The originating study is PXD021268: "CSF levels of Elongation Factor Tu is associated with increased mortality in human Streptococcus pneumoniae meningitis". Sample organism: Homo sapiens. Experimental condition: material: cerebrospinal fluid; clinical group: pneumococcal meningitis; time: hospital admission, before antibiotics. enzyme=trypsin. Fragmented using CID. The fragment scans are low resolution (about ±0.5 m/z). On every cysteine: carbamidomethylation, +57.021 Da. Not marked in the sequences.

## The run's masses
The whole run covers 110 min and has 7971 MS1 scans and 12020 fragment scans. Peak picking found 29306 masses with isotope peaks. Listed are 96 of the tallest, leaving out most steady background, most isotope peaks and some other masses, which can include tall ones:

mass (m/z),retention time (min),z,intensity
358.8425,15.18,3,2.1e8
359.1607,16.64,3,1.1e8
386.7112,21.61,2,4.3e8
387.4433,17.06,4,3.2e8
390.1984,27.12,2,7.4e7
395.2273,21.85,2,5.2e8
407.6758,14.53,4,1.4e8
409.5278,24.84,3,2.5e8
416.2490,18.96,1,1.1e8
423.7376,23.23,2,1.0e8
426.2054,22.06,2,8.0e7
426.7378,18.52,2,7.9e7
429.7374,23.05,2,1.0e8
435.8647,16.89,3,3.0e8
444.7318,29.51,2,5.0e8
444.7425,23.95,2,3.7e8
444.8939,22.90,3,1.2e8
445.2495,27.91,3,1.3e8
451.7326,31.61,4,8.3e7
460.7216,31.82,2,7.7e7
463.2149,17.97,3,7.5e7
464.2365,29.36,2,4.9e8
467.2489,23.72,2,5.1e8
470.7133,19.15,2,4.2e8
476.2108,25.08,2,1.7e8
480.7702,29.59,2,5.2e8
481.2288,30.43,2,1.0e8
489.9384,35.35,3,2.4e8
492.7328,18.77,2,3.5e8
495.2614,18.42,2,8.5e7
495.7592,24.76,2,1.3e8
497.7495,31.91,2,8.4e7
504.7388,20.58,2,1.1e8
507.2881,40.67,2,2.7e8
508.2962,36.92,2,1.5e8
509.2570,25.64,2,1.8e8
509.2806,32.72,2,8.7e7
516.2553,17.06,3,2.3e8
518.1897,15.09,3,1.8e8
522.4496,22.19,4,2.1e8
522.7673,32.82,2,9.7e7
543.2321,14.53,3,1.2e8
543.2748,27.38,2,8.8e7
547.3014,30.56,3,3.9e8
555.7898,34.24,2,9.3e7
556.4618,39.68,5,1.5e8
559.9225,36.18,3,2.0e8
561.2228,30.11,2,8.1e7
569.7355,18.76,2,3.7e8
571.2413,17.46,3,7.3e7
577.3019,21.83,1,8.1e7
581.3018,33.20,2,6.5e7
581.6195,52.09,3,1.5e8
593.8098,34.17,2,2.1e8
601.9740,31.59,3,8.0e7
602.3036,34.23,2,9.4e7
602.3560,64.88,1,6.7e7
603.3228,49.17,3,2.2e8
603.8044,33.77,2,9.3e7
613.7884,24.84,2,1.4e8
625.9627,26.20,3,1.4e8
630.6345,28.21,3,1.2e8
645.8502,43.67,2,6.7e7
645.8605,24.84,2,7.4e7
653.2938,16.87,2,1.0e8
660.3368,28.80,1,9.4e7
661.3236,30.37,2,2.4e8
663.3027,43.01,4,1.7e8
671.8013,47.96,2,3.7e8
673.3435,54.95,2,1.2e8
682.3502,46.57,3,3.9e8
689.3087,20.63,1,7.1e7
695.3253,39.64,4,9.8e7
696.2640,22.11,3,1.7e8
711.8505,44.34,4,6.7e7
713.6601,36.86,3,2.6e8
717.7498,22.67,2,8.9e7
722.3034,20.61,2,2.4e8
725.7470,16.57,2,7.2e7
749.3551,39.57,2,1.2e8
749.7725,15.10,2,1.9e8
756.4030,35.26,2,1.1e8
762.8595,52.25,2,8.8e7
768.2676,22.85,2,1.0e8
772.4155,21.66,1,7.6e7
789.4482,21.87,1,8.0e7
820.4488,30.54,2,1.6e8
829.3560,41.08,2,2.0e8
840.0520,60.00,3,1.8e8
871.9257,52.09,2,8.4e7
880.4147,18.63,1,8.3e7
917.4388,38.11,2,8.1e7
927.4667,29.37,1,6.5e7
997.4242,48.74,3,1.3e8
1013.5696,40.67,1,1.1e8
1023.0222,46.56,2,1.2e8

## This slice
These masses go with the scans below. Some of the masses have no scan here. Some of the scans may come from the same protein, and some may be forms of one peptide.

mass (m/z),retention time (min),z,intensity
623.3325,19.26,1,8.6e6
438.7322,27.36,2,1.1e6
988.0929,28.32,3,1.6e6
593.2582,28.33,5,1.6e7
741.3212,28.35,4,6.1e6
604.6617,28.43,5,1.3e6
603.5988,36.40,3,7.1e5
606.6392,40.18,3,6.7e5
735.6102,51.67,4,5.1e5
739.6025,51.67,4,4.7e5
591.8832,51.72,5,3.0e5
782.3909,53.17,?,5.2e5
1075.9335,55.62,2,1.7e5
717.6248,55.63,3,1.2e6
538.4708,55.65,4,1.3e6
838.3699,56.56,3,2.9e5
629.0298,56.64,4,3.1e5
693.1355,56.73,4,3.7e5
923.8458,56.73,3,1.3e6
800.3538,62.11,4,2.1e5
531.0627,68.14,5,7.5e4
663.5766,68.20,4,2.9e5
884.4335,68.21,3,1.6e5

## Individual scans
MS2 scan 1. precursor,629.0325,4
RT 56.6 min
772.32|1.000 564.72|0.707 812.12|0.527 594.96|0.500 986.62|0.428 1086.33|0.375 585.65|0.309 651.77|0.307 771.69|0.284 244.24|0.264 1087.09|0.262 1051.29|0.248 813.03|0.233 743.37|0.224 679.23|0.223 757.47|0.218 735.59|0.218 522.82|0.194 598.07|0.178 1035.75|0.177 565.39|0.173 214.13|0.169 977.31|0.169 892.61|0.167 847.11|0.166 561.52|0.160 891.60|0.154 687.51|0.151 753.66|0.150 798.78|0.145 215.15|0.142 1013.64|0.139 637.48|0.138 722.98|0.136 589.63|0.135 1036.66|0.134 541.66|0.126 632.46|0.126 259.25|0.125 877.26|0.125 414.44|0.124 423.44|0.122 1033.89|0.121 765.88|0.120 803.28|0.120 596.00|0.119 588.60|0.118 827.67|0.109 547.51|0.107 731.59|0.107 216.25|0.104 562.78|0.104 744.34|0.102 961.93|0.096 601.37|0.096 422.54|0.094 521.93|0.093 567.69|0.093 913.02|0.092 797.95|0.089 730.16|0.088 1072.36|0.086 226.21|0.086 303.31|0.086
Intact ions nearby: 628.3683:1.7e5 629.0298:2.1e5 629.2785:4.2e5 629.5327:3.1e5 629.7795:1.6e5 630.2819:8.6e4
Marked peaks: 244.24 (y(2)) | 561.52 (y(5)) | 632.46 (y(6)) | 731.59 (y(7)) | 891.60 (y(8)) | 735.59 (y(13)^2+) | 877.26 (b(8)) | 637.48 (b(11)^2+) | 743.37 (b(13)^2+) | 812.12 (b(14)^2+) | 977.31 (b(17)^2+) | 1086.33 (b(19)^2+) | 226.21 (y(2)-18) | 414.44 (y(4) or y(11)^3+)
ID: SLFTDLEAENDVLHCVAFAVPK and a calcium ion in place of two protons (+37.947 Da), position not fixed by the fragments, 90%
Source protein: Alpha-2-macroglobulin (A2M, P01023)

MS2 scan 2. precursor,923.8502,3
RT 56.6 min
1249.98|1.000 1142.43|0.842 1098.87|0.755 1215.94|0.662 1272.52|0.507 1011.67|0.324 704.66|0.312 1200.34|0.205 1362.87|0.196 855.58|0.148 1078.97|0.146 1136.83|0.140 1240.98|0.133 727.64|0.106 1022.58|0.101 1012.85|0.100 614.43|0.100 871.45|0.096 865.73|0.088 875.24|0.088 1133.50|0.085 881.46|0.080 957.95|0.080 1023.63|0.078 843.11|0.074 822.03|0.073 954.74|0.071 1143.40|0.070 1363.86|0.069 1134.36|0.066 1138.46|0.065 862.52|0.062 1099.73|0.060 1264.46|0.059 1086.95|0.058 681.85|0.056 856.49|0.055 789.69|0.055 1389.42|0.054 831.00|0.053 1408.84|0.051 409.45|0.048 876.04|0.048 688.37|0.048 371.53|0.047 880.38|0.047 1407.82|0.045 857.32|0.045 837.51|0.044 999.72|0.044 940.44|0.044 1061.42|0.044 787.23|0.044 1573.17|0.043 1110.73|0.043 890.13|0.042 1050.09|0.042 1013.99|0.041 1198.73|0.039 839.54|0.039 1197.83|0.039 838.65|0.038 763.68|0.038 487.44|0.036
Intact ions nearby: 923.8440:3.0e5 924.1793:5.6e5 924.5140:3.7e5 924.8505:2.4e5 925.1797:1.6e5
Marked peaks: 614.43 (y(5)) | 727.64 (y(6)) | 855.58 (y(7)) | 954.74 (y(8)) | 1011.67 (y(9)) | 1110.73 (y(10)) | 1197.83 (y(11)) | 1407.82 (y(13)) | 704.66 (y(13)^2+) | 1050.09 (y(20)^2+) | 1098.87 (y(21)^2+) | 1142.43 (y(22)^2+) | 1215.94 (y(23)^2+) | 1272.52 (y(24)^2+) | 487.44 (b(4)) | 1362.87 (b(13)) | 1573.17 (b(15)) | 787.23 (b(15)^2+) | 957.95 (b(19)^2+) | 1022.58 (b(20)^2+) | 1078.97 (b(21)^2+) | 1200.34 (b(23)^2+) | 1249.98 (b(24)^2+) | 837.51 (y(7)-18) | 871.45 (b(17)-18^2+) | 1240.98 (b(24)-18^2+) | 856.49 (y(7) isotope) | 1012.85 (y(9) isotope) | 1363.86 (b(13) isotope)
ID: LLLFSPSVVHLGVPLSVGVQLQDVPR, 99%
Source protein: Complement C4-B (C4B, P0C0L5) (or a close relative)

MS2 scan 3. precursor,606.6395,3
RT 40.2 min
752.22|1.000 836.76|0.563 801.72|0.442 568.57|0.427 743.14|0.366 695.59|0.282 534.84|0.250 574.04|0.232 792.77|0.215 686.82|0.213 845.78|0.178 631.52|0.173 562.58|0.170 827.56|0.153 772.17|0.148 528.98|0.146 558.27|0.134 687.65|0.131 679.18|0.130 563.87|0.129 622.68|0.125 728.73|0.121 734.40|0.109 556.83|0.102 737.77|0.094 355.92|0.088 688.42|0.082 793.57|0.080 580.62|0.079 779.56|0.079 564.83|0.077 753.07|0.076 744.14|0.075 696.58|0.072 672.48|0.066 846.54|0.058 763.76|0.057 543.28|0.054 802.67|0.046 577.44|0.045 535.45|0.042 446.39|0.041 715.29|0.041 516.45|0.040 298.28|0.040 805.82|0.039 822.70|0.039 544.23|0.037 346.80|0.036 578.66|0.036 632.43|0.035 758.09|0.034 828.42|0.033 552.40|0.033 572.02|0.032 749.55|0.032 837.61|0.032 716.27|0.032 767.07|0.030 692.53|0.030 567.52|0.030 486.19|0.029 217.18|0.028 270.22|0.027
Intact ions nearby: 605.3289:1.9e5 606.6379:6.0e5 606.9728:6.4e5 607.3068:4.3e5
Marked peaks: none made
ID: not identified

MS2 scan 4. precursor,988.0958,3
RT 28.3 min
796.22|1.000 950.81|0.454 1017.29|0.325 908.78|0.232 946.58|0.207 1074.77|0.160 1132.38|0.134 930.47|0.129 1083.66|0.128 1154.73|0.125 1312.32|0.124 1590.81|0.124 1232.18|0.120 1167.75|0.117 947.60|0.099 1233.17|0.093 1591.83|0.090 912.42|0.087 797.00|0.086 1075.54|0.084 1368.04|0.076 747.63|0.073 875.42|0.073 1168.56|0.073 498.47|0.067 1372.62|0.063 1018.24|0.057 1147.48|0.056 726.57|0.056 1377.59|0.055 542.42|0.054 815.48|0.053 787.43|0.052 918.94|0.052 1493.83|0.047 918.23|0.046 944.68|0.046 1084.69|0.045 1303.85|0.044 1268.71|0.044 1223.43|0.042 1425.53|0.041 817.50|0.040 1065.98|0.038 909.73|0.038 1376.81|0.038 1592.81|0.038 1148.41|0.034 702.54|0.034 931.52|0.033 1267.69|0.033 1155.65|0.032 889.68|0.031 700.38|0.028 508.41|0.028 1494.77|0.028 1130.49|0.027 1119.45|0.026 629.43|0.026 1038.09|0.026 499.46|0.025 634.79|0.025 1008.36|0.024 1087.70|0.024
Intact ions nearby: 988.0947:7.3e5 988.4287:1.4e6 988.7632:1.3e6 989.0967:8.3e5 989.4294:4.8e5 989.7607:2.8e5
Marked peaks: 498.47 (y(4)) | 889.68 (y(7)) | 946.58 (y(8)) | 1083.66 (y(9)) | 542.42 (y(9)^2+) | 1154.73 (y(10)) | 1267.69 (y(11)) | 1493.83 (y(13)) | 747.63 (y(13)^2+) | 1590.81 (y(14)) | 796.22 (y(14)^2+) | 908.78 (y(16)^2+) | 1017.29 (y(18)^2+) | 1074.77 (y(19)^2+) | 1132.38 (y(20)^2+) | 1167.75 (y(21)^2+) | 1232.18 (y(22)^2+) | 1312.32 (y(23)^2+) | 1376.81 (y(24)^2+) | 950.81 (y(25)^3+) | 629.43 (b(5)) | 700.38 (b(6)) | 815.48 (b(7)) | 930.47 (b(8)) | 1147.48 (b(10)) | 1372.62 (b(12)) | 912.42 (b(8)-18) | 499.46 (y(4) isotope) | 947.60 (y(8) isotope) | 1084.69 (y(9) isotope) | 1148.41 (b(10) isotope) | 1155.65 (y(10) isotope) | 1494.77 (y(13) isotope) | 1591.83 (y(14) isotope)
ID: LPECEADDGCPKPPEIAHGYVEHSVR, 99%
Source protein: Haptoglobin (HP, P00738)

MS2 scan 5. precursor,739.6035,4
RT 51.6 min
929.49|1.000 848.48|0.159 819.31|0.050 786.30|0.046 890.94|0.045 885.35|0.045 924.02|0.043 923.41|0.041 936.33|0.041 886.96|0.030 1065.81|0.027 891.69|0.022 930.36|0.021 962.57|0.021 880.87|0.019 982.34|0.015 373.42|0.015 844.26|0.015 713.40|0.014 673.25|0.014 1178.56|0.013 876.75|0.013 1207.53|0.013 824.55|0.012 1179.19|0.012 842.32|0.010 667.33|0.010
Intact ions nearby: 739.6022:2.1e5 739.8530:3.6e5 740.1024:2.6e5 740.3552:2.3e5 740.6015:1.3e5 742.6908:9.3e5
Marked peaks: 936.33 (y(17)^2+) | 1065.81 (y(19)^2+) | 786.30 (y(21)^3+) | 819.31 (y(22)^3+) | 848.48 (y(23)^3+) | 890.94 (y(24)^3+) | 929.49 (y(25)^3+) | 962.57 (y(26)^3+)
ID: AVDQSVLLMKPDAELSASSVYNLLPEK, carrying a calcium ion in place of two protons (+37.947 Da) at an undetermined site, 90%
Source protein: Alpha-2-macroglobulin (A2M, P01023)

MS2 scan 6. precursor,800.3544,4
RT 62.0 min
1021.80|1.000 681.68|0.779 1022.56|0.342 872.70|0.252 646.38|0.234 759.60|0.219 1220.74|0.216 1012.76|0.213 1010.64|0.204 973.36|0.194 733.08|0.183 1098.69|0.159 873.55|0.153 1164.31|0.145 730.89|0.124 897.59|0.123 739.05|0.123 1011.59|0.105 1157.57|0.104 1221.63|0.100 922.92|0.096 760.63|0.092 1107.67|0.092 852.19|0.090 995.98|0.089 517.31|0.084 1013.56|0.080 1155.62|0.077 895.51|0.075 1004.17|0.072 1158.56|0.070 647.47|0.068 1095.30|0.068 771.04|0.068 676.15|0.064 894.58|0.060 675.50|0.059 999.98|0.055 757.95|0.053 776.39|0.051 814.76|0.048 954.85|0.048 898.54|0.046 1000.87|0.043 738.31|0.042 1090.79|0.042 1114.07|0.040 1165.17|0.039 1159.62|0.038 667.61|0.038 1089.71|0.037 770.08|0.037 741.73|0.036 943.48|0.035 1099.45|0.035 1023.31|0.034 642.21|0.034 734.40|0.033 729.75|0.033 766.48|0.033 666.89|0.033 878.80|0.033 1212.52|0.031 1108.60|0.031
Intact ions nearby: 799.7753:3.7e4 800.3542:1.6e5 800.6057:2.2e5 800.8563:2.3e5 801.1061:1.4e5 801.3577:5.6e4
Marked peaks: 517.31 (y(4)) | 646.38 (y(5)) | 759.60 (y(6)) | 872.70 (y(7)) | 922.92 (y(15)^2+) | 973.36 (y(16)^2+) | 1021.80 (y(17)^2+) | 1095.30 (y(18)^2+) | 734.40 (b(6)) | 897.59 (b(7)) | 1010.64 (b(8)) | 1157.57 (b(9)) | 1107.67 (b(18)^2+) | 1164.31 (b(19)^2+) | 1220.74 (b(20)^2+) | 1012.76 (y(17)-18^2+) | 1098.69 (b(18)-18^2+) | 647.47 (y(5) isotope) | 760.63 (y(6) isotope) | 873.55 (y(7) isotope) | 898.54 (b(7) isotope) | 1011.59 (b(8) isotope) | 1158.56 (b(9) isotope)
ID: DVDKEFYLFPTVFDENESLLLEDNIR and a calcium ion in place of two protons (+37.947 Da), position not fixed by the fragments, 40%
Source protein: Ceruloplasmin (CP, P00450), if the peptide is right

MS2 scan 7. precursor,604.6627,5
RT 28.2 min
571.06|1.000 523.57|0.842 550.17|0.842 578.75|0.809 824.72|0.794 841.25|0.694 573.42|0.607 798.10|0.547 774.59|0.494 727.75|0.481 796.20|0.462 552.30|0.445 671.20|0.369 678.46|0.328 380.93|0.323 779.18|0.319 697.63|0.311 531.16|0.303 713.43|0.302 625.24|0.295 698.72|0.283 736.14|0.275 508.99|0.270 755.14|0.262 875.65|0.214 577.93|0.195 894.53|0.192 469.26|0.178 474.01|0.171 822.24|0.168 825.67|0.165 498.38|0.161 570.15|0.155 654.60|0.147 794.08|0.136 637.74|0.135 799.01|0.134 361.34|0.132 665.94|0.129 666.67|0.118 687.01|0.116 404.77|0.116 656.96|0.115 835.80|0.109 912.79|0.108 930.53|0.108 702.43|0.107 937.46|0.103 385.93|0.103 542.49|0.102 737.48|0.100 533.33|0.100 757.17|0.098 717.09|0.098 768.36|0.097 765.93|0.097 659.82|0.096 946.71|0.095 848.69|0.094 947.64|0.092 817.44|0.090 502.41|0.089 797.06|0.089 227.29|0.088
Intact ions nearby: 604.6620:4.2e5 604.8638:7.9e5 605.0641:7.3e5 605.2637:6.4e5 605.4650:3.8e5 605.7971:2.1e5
Marked peaks: none made
ID: no confident match

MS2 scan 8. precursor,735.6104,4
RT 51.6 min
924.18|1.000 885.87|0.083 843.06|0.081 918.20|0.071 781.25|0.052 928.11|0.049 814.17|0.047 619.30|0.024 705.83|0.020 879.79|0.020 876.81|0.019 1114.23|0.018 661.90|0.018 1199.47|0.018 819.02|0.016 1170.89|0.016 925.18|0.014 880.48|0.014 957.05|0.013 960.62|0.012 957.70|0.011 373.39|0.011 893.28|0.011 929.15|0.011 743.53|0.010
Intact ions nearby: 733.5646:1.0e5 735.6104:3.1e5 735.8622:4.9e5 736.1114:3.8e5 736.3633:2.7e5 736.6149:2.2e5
Marked peaks: 928.11 (y(17)^2+) | 843.06 (y(23)^3+) | 885.87 (y(24)^3+) | 924.18 (y(25)^3+)
ID: AVDQSVLLMKPDAELSASSVYNLLPEK and a sodium ion in place of a proton (+21.982 Da), position not fixed by the fragments, 40%
Source protein: Alpha-2-macroglobulin (A2M, P01023), if the peptide is right

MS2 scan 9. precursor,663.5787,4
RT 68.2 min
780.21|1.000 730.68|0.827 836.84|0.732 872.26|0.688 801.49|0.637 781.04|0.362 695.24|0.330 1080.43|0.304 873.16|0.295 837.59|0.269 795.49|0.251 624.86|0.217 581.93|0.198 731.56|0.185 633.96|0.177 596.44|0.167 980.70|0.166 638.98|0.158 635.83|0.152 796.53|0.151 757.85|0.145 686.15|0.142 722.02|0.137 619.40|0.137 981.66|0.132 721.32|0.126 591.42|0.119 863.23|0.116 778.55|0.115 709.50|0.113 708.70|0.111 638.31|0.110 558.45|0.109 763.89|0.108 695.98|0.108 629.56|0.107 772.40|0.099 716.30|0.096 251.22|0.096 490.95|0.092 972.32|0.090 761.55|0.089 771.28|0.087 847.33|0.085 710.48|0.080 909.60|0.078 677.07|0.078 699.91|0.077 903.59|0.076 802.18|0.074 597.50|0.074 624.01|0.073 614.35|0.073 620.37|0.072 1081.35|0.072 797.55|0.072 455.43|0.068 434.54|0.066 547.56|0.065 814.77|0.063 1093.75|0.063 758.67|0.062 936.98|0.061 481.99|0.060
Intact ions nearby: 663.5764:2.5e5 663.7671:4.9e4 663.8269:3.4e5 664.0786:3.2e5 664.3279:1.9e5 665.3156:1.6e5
Marked peaks: 596.44 (y(6)) | 638.31 (y(13)^2+) | 695.24 (y(14)^2+) | 730.68 (y(15)^2+) | 780.21 (y(16)^2+) | 836.84 (y(17)^2+) | 872.26 (y(18)^2+) | 1080.43 (y(22)^2+) | 251.22 (b(2)) | 909.60 (b(8)) | 455.43 (b(8)^2+) | 980.70 (b(9)) | 490.95 (b(9)^2+) | 1093.75 (b(10)) | 547.56 (b(10)^2+) | 629.56 (y(13)-18^2+) | 778.55 (b(7)-18) | 708.70 (b(14)-18^2+) | 709.50 (y(7) or b(6)) | 972.32 (y(20)^2+ or b(19)^2+) | 597.50 (y(6) isotope) | 981.66 (b(9) isotope)
ID: LHLETDSLALVALGALDTALYAAGSK with a calcium ion in place of two protons (+37.947 Da) (unlocalised), 90%
Source protein: Complement C4-B (C4B, P0C0L5) (or a close relative)

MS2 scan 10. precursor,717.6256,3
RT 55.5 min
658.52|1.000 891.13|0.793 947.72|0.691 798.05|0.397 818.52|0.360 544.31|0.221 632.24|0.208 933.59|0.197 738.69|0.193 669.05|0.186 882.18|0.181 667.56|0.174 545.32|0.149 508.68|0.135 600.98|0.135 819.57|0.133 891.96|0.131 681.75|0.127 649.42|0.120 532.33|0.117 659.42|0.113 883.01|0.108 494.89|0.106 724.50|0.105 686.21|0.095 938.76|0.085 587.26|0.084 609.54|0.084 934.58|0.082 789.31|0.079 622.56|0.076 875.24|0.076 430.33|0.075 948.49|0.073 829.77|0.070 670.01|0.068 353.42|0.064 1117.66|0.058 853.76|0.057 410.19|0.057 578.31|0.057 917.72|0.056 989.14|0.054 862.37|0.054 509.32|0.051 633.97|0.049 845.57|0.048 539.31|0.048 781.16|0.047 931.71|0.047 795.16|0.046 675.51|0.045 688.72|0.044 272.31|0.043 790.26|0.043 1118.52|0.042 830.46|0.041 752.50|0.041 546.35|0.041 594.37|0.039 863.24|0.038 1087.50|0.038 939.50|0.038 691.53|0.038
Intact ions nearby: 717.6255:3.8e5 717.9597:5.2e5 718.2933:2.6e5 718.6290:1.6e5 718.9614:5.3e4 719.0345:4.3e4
Marked peaks: 272.31 (y(2)) | 658.52 (y(5)) | 818.52 (y(6)) | 933.59 (y(7)) | 1117.66 (y(9)) | 862.37 (y(13)^2+) | 891.13 (y(14)^2+) | 947.72 (y(15)^2+) | 667.56 (b(11)^2+) | 989.14 (b(16)^2+) | 882.18 (y(14)-18^2+) | 938.76 (y(15)-18^2+) | 578.31 (b(5)-17) | 724.50 (b(6)-18) | 1087.50 (b(9)-18) | 544.31 (b(9)-18^2+) | 600.98 (b(10)-18^2+) | 659.42 (y(5) isotope) | 819.57 (y(6) isotope) | 934.58 (y(7) isotope) | 1118.52 (y(9) isotope)
ID: EQLGEFYEALDCLCIPR with a calcium ion in place of two protons (+37.947 Da); the site is not settled, 90%
Source protein: Alpha-1-acid glycoprotein 2 (ORM2, P19652)

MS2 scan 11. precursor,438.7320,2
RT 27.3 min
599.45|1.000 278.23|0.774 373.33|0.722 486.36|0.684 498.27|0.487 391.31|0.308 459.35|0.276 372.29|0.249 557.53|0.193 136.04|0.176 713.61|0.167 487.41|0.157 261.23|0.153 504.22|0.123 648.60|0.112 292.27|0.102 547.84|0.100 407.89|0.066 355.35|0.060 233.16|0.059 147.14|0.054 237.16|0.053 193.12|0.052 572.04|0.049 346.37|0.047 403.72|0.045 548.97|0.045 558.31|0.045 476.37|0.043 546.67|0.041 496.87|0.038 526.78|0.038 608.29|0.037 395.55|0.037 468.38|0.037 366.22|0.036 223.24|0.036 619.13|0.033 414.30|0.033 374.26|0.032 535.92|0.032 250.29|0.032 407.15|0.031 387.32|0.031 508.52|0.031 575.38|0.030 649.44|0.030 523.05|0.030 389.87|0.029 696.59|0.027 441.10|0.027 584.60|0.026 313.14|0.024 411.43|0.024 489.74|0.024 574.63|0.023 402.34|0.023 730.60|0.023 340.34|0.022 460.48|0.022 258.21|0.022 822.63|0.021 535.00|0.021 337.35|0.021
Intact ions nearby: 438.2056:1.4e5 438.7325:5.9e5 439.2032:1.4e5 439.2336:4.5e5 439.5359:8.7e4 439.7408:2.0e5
Marked peaks: 147.14 (y(1)) | 373.33 (y(3)) | 486.36 (y(4)) | 599.45 (y(5)) | 713.61 (y(6)) | 278.23 (b(2)) | 391.31 (b(3)) | 504.22 (b(4)) | 730.60 (b(6)) | 258.21 (y(2)-18) | 355.35 (y(3)-18) | 468.38 (y(4)-18) | 261.23 (b(2)-17) | 250.29 (a(2)) | 476.37 (a(4)) | 487.41 (y(4) isotope)
ID: YNLLPEK, 50%; or YNILPEK, 50%
The sequence fits with Ile and with Leu.
Source protein: Alpha-2-macroglobulin (A2M, P01023) (or a close relative)

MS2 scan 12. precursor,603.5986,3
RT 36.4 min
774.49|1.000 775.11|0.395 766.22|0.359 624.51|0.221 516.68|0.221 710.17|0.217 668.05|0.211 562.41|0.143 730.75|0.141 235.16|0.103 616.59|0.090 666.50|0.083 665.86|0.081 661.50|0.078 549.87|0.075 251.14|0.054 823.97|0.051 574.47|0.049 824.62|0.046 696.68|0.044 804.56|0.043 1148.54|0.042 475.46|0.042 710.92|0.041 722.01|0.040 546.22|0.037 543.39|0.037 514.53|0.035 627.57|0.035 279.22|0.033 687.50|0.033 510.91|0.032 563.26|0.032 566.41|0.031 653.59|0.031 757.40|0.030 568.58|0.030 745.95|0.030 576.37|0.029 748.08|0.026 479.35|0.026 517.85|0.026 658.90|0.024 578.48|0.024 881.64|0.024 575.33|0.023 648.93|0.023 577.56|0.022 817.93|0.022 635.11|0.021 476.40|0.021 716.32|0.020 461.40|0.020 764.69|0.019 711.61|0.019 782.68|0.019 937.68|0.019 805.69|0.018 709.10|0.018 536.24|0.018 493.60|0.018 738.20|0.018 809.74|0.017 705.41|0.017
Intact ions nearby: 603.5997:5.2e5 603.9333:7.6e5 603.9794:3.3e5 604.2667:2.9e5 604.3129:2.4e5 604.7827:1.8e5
Marked peaks: none made
ID: unknown

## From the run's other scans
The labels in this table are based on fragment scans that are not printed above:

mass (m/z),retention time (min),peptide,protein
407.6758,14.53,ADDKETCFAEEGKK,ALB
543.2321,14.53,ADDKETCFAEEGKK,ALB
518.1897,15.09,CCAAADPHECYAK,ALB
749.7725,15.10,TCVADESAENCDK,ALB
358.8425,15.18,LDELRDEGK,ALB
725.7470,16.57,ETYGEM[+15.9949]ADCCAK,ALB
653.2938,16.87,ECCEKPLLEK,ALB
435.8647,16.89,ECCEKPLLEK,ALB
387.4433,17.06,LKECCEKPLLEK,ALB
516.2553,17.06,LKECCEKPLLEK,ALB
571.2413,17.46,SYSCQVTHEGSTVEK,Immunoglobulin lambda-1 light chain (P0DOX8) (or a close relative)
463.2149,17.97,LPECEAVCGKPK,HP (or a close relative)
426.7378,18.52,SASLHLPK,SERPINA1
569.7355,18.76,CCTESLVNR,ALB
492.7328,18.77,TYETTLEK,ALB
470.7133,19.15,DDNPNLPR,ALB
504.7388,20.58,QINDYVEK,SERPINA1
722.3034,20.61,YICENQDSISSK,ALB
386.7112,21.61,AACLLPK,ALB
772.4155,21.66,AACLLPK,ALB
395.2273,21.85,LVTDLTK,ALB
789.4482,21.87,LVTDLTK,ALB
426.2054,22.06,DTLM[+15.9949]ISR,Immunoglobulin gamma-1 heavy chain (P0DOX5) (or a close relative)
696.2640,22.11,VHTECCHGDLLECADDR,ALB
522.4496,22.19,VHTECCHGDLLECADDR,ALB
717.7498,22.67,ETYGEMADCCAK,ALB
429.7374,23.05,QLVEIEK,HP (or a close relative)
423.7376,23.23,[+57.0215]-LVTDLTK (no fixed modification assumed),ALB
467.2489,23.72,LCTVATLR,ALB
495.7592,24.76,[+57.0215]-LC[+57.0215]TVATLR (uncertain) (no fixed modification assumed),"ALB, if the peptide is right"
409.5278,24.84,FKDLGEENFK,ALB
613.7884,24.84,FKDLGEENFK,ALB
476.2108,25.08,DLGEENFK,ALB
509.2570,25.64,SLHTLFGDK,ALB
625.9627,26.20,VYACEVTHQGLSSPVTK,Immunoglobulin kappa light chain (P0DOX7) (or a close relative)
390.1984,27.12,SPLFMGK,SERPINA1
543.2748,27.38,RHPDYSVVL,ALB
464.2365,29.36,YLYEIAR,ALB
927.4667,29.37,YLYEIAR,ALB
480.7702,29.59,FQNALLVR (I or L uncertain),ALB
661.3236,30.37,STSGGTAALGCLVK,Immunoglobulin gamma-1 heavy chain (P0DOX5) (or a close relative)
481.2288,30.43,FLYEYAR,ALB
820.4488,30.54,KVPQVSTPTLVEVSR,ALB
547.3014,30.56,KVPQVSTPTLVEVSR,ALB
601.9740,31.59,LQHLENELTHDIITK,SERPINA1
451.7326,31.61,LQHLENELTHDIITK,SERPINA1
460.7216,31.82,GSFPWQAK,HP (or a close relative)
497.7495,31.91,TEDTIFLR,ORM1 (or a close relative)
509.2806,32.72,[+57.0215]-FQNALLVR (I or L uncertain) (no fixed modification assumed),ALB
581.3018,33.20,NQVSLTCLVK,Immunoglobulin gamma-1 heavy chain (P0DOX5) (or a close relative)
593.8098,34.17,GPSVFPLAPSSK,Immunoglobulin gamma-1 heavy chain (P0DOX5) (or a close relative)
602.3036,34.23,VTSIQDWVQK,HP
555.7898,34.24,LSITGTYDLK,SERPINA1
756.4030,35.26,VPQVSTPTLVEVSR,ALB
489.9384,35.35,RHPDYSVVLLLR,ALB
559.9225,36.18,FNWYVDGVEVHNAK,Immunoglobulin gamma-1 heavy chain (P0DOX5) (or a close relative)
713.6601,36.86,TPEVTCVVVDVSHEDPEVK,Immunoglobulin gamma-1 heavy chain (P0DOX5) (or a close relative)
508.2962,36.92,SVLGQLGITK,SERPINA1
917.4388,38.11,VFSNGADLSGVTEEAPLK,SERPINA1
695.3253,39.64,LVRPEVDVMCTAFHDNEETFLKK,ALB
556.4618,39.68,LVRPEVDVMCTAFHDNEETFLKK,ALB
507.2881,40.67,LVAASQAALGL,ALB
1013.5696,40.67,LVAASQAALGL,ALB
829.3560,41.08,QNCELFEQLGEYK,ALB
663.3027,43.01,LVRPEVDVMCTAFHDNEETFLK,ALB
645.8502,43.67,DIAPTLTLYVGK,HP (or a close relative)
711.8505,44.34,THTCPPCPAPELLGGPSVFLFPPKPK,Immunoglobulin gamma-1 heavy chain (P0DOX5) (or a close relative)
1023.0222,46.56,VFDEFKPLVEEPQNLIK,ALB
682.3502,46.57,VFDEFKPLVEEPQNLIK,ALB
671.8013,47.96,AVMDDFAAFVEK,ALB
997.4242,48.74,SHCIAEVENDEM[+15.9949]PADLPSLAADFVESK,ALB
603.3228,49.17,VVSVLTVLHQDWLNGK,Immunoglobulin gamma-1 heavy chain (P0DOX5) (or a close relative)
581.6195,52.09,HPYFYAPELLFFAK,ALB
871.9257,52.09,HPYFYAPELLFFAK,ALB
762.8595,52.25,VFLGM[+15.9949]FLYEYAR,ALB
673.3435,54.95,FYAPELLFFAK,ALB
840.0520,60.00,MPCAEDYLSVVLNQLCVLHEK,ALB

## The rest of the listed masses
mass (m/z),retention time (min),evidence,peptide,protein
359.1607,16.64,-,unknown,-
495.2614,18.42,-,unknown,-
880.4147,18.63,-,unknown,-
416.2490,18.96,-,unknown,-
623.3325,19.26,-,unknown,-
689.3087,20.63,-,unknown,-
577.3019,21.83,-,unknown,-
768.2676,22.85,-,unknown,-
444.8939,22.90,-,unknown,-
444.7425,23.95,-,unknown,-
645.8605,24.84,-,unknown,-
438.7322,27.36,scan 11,YNLLPEK (I or L uncertain),A2M (or a close relative)
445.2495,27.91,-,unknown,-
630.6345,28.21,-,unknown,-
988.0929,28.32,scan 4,LPECEADDGCPKPPEIAHGYVEHSVR,HP
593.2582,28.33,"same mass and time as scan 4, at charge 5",LPECEADDGCPKPPEIAHGYVEHSVR,HP
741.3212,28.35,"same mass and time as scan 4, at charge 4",LPECEADDGCPKPPEIAHGYVEHSVR,HP
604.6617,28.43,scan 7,unknown,-
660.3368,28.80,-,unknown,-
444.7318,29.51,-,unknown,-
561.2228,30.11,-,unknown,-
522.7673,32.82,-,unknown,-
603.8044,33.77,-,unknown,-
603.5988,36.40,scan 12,unknown,-
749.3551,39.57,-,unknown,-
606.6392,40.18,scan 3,unknown,-
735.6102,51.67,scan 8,AVDQSVLLMKPDAELSASSVYNLLPEK + a sodium ion in place of a proton (+21.982 Da) (site open) (only a guess),"A2M, if the peptide is right"
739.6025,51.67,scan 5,AVDQSVLLMKPDAELSASSVYNLLPEK with a calcium ion in place of two protons (+37.947 Da) (unlocalised),A2M
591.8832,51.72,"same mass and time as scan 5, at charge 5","AVDQSVLLMKPDAELSASSVYNLLPEK, carrying a calcium ion in place of two protons (+37.947 Da) at an undetermined site",A2M
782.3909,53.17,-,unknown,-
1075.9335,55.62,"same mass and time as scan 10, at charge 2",EQLGEFYEALDCLCIPR with a calcium ion in place of two protons (+37.947 Da) (unlocalised),ORM2
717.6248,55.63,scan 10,"EQLGEFYEALDCLCIPR, carrying a calcium ion in place of two protons (+37.947 Da) at an undetermined site",ORM2
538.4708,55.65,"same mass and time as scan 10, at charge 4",EQLGEFYEALDCLCIPR with a calcium ion in place of two protons (+37.947 Da); the site is not settled,ORM2
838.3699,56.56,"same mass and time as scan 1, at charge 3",SLFTDLEAENDVLHCVAFAVPK + a calcium ion in place of two protons (+37.947 Da) (site open),A2M
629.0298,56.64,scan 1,SLFTDLEAENDVLHCVAFAVPK with a calcium ion in place of two protons (+37.947 Da); the site is not settled,A2M
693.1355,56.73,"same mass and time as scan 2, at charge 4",LLLFSPSVVHLGVPLSVGVQLQDVPR,C4B (or a close relative)
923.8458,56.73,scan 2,LLLFSPSVVHLGVPLSVGVQLQDVPR,C4B (or a close relative)
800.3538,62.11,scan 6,DVDKEFYLFPTVFDENESLLLEDNIR + a calcium ion in place of two protons (+37.947 Da) (site open) (only a guess),"CP, if the peptide is right"
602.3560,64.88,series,"likely a PEG-type polymer or detergent, in a series 44.026 Da apart in neutral mass",-
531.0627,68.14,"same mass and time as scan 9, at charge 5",LHLETDSLALVALGALDTALYAAGSK + a calcium ion in place of two protons (+37.947 Da) (site open),C4B (or a close relative)
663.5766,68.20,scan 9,LHLETDSLALVALGALDTALYAAGSK with a calcium ion in place of two protons (+37.947 Da); the site is not settled,C4B (or a close relative)
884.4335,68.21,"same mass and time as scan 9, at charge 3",LHLETDSLALVALGALDTALYAAGSK + a calcium ion in place of two protons (+37.947 Da) (site open),C4B (or a close relative)

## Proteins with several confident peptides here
- Scans 1, 5 and 11: 3 peptides of Alpha-2-macroglobulin (A2M, P01023). These scans cover residues 72-93 and 599-625 of its 1474 residues. 1 of the peptides could also come from a close relative. Scan 8 may belong here too.
- Scans 2 and 9: 2 peptides of Complement C4-B (C4B, P0C0L5). These scans cover residues 23-48 and 589-614 of its 1744 residues. Each could also come from a close relative.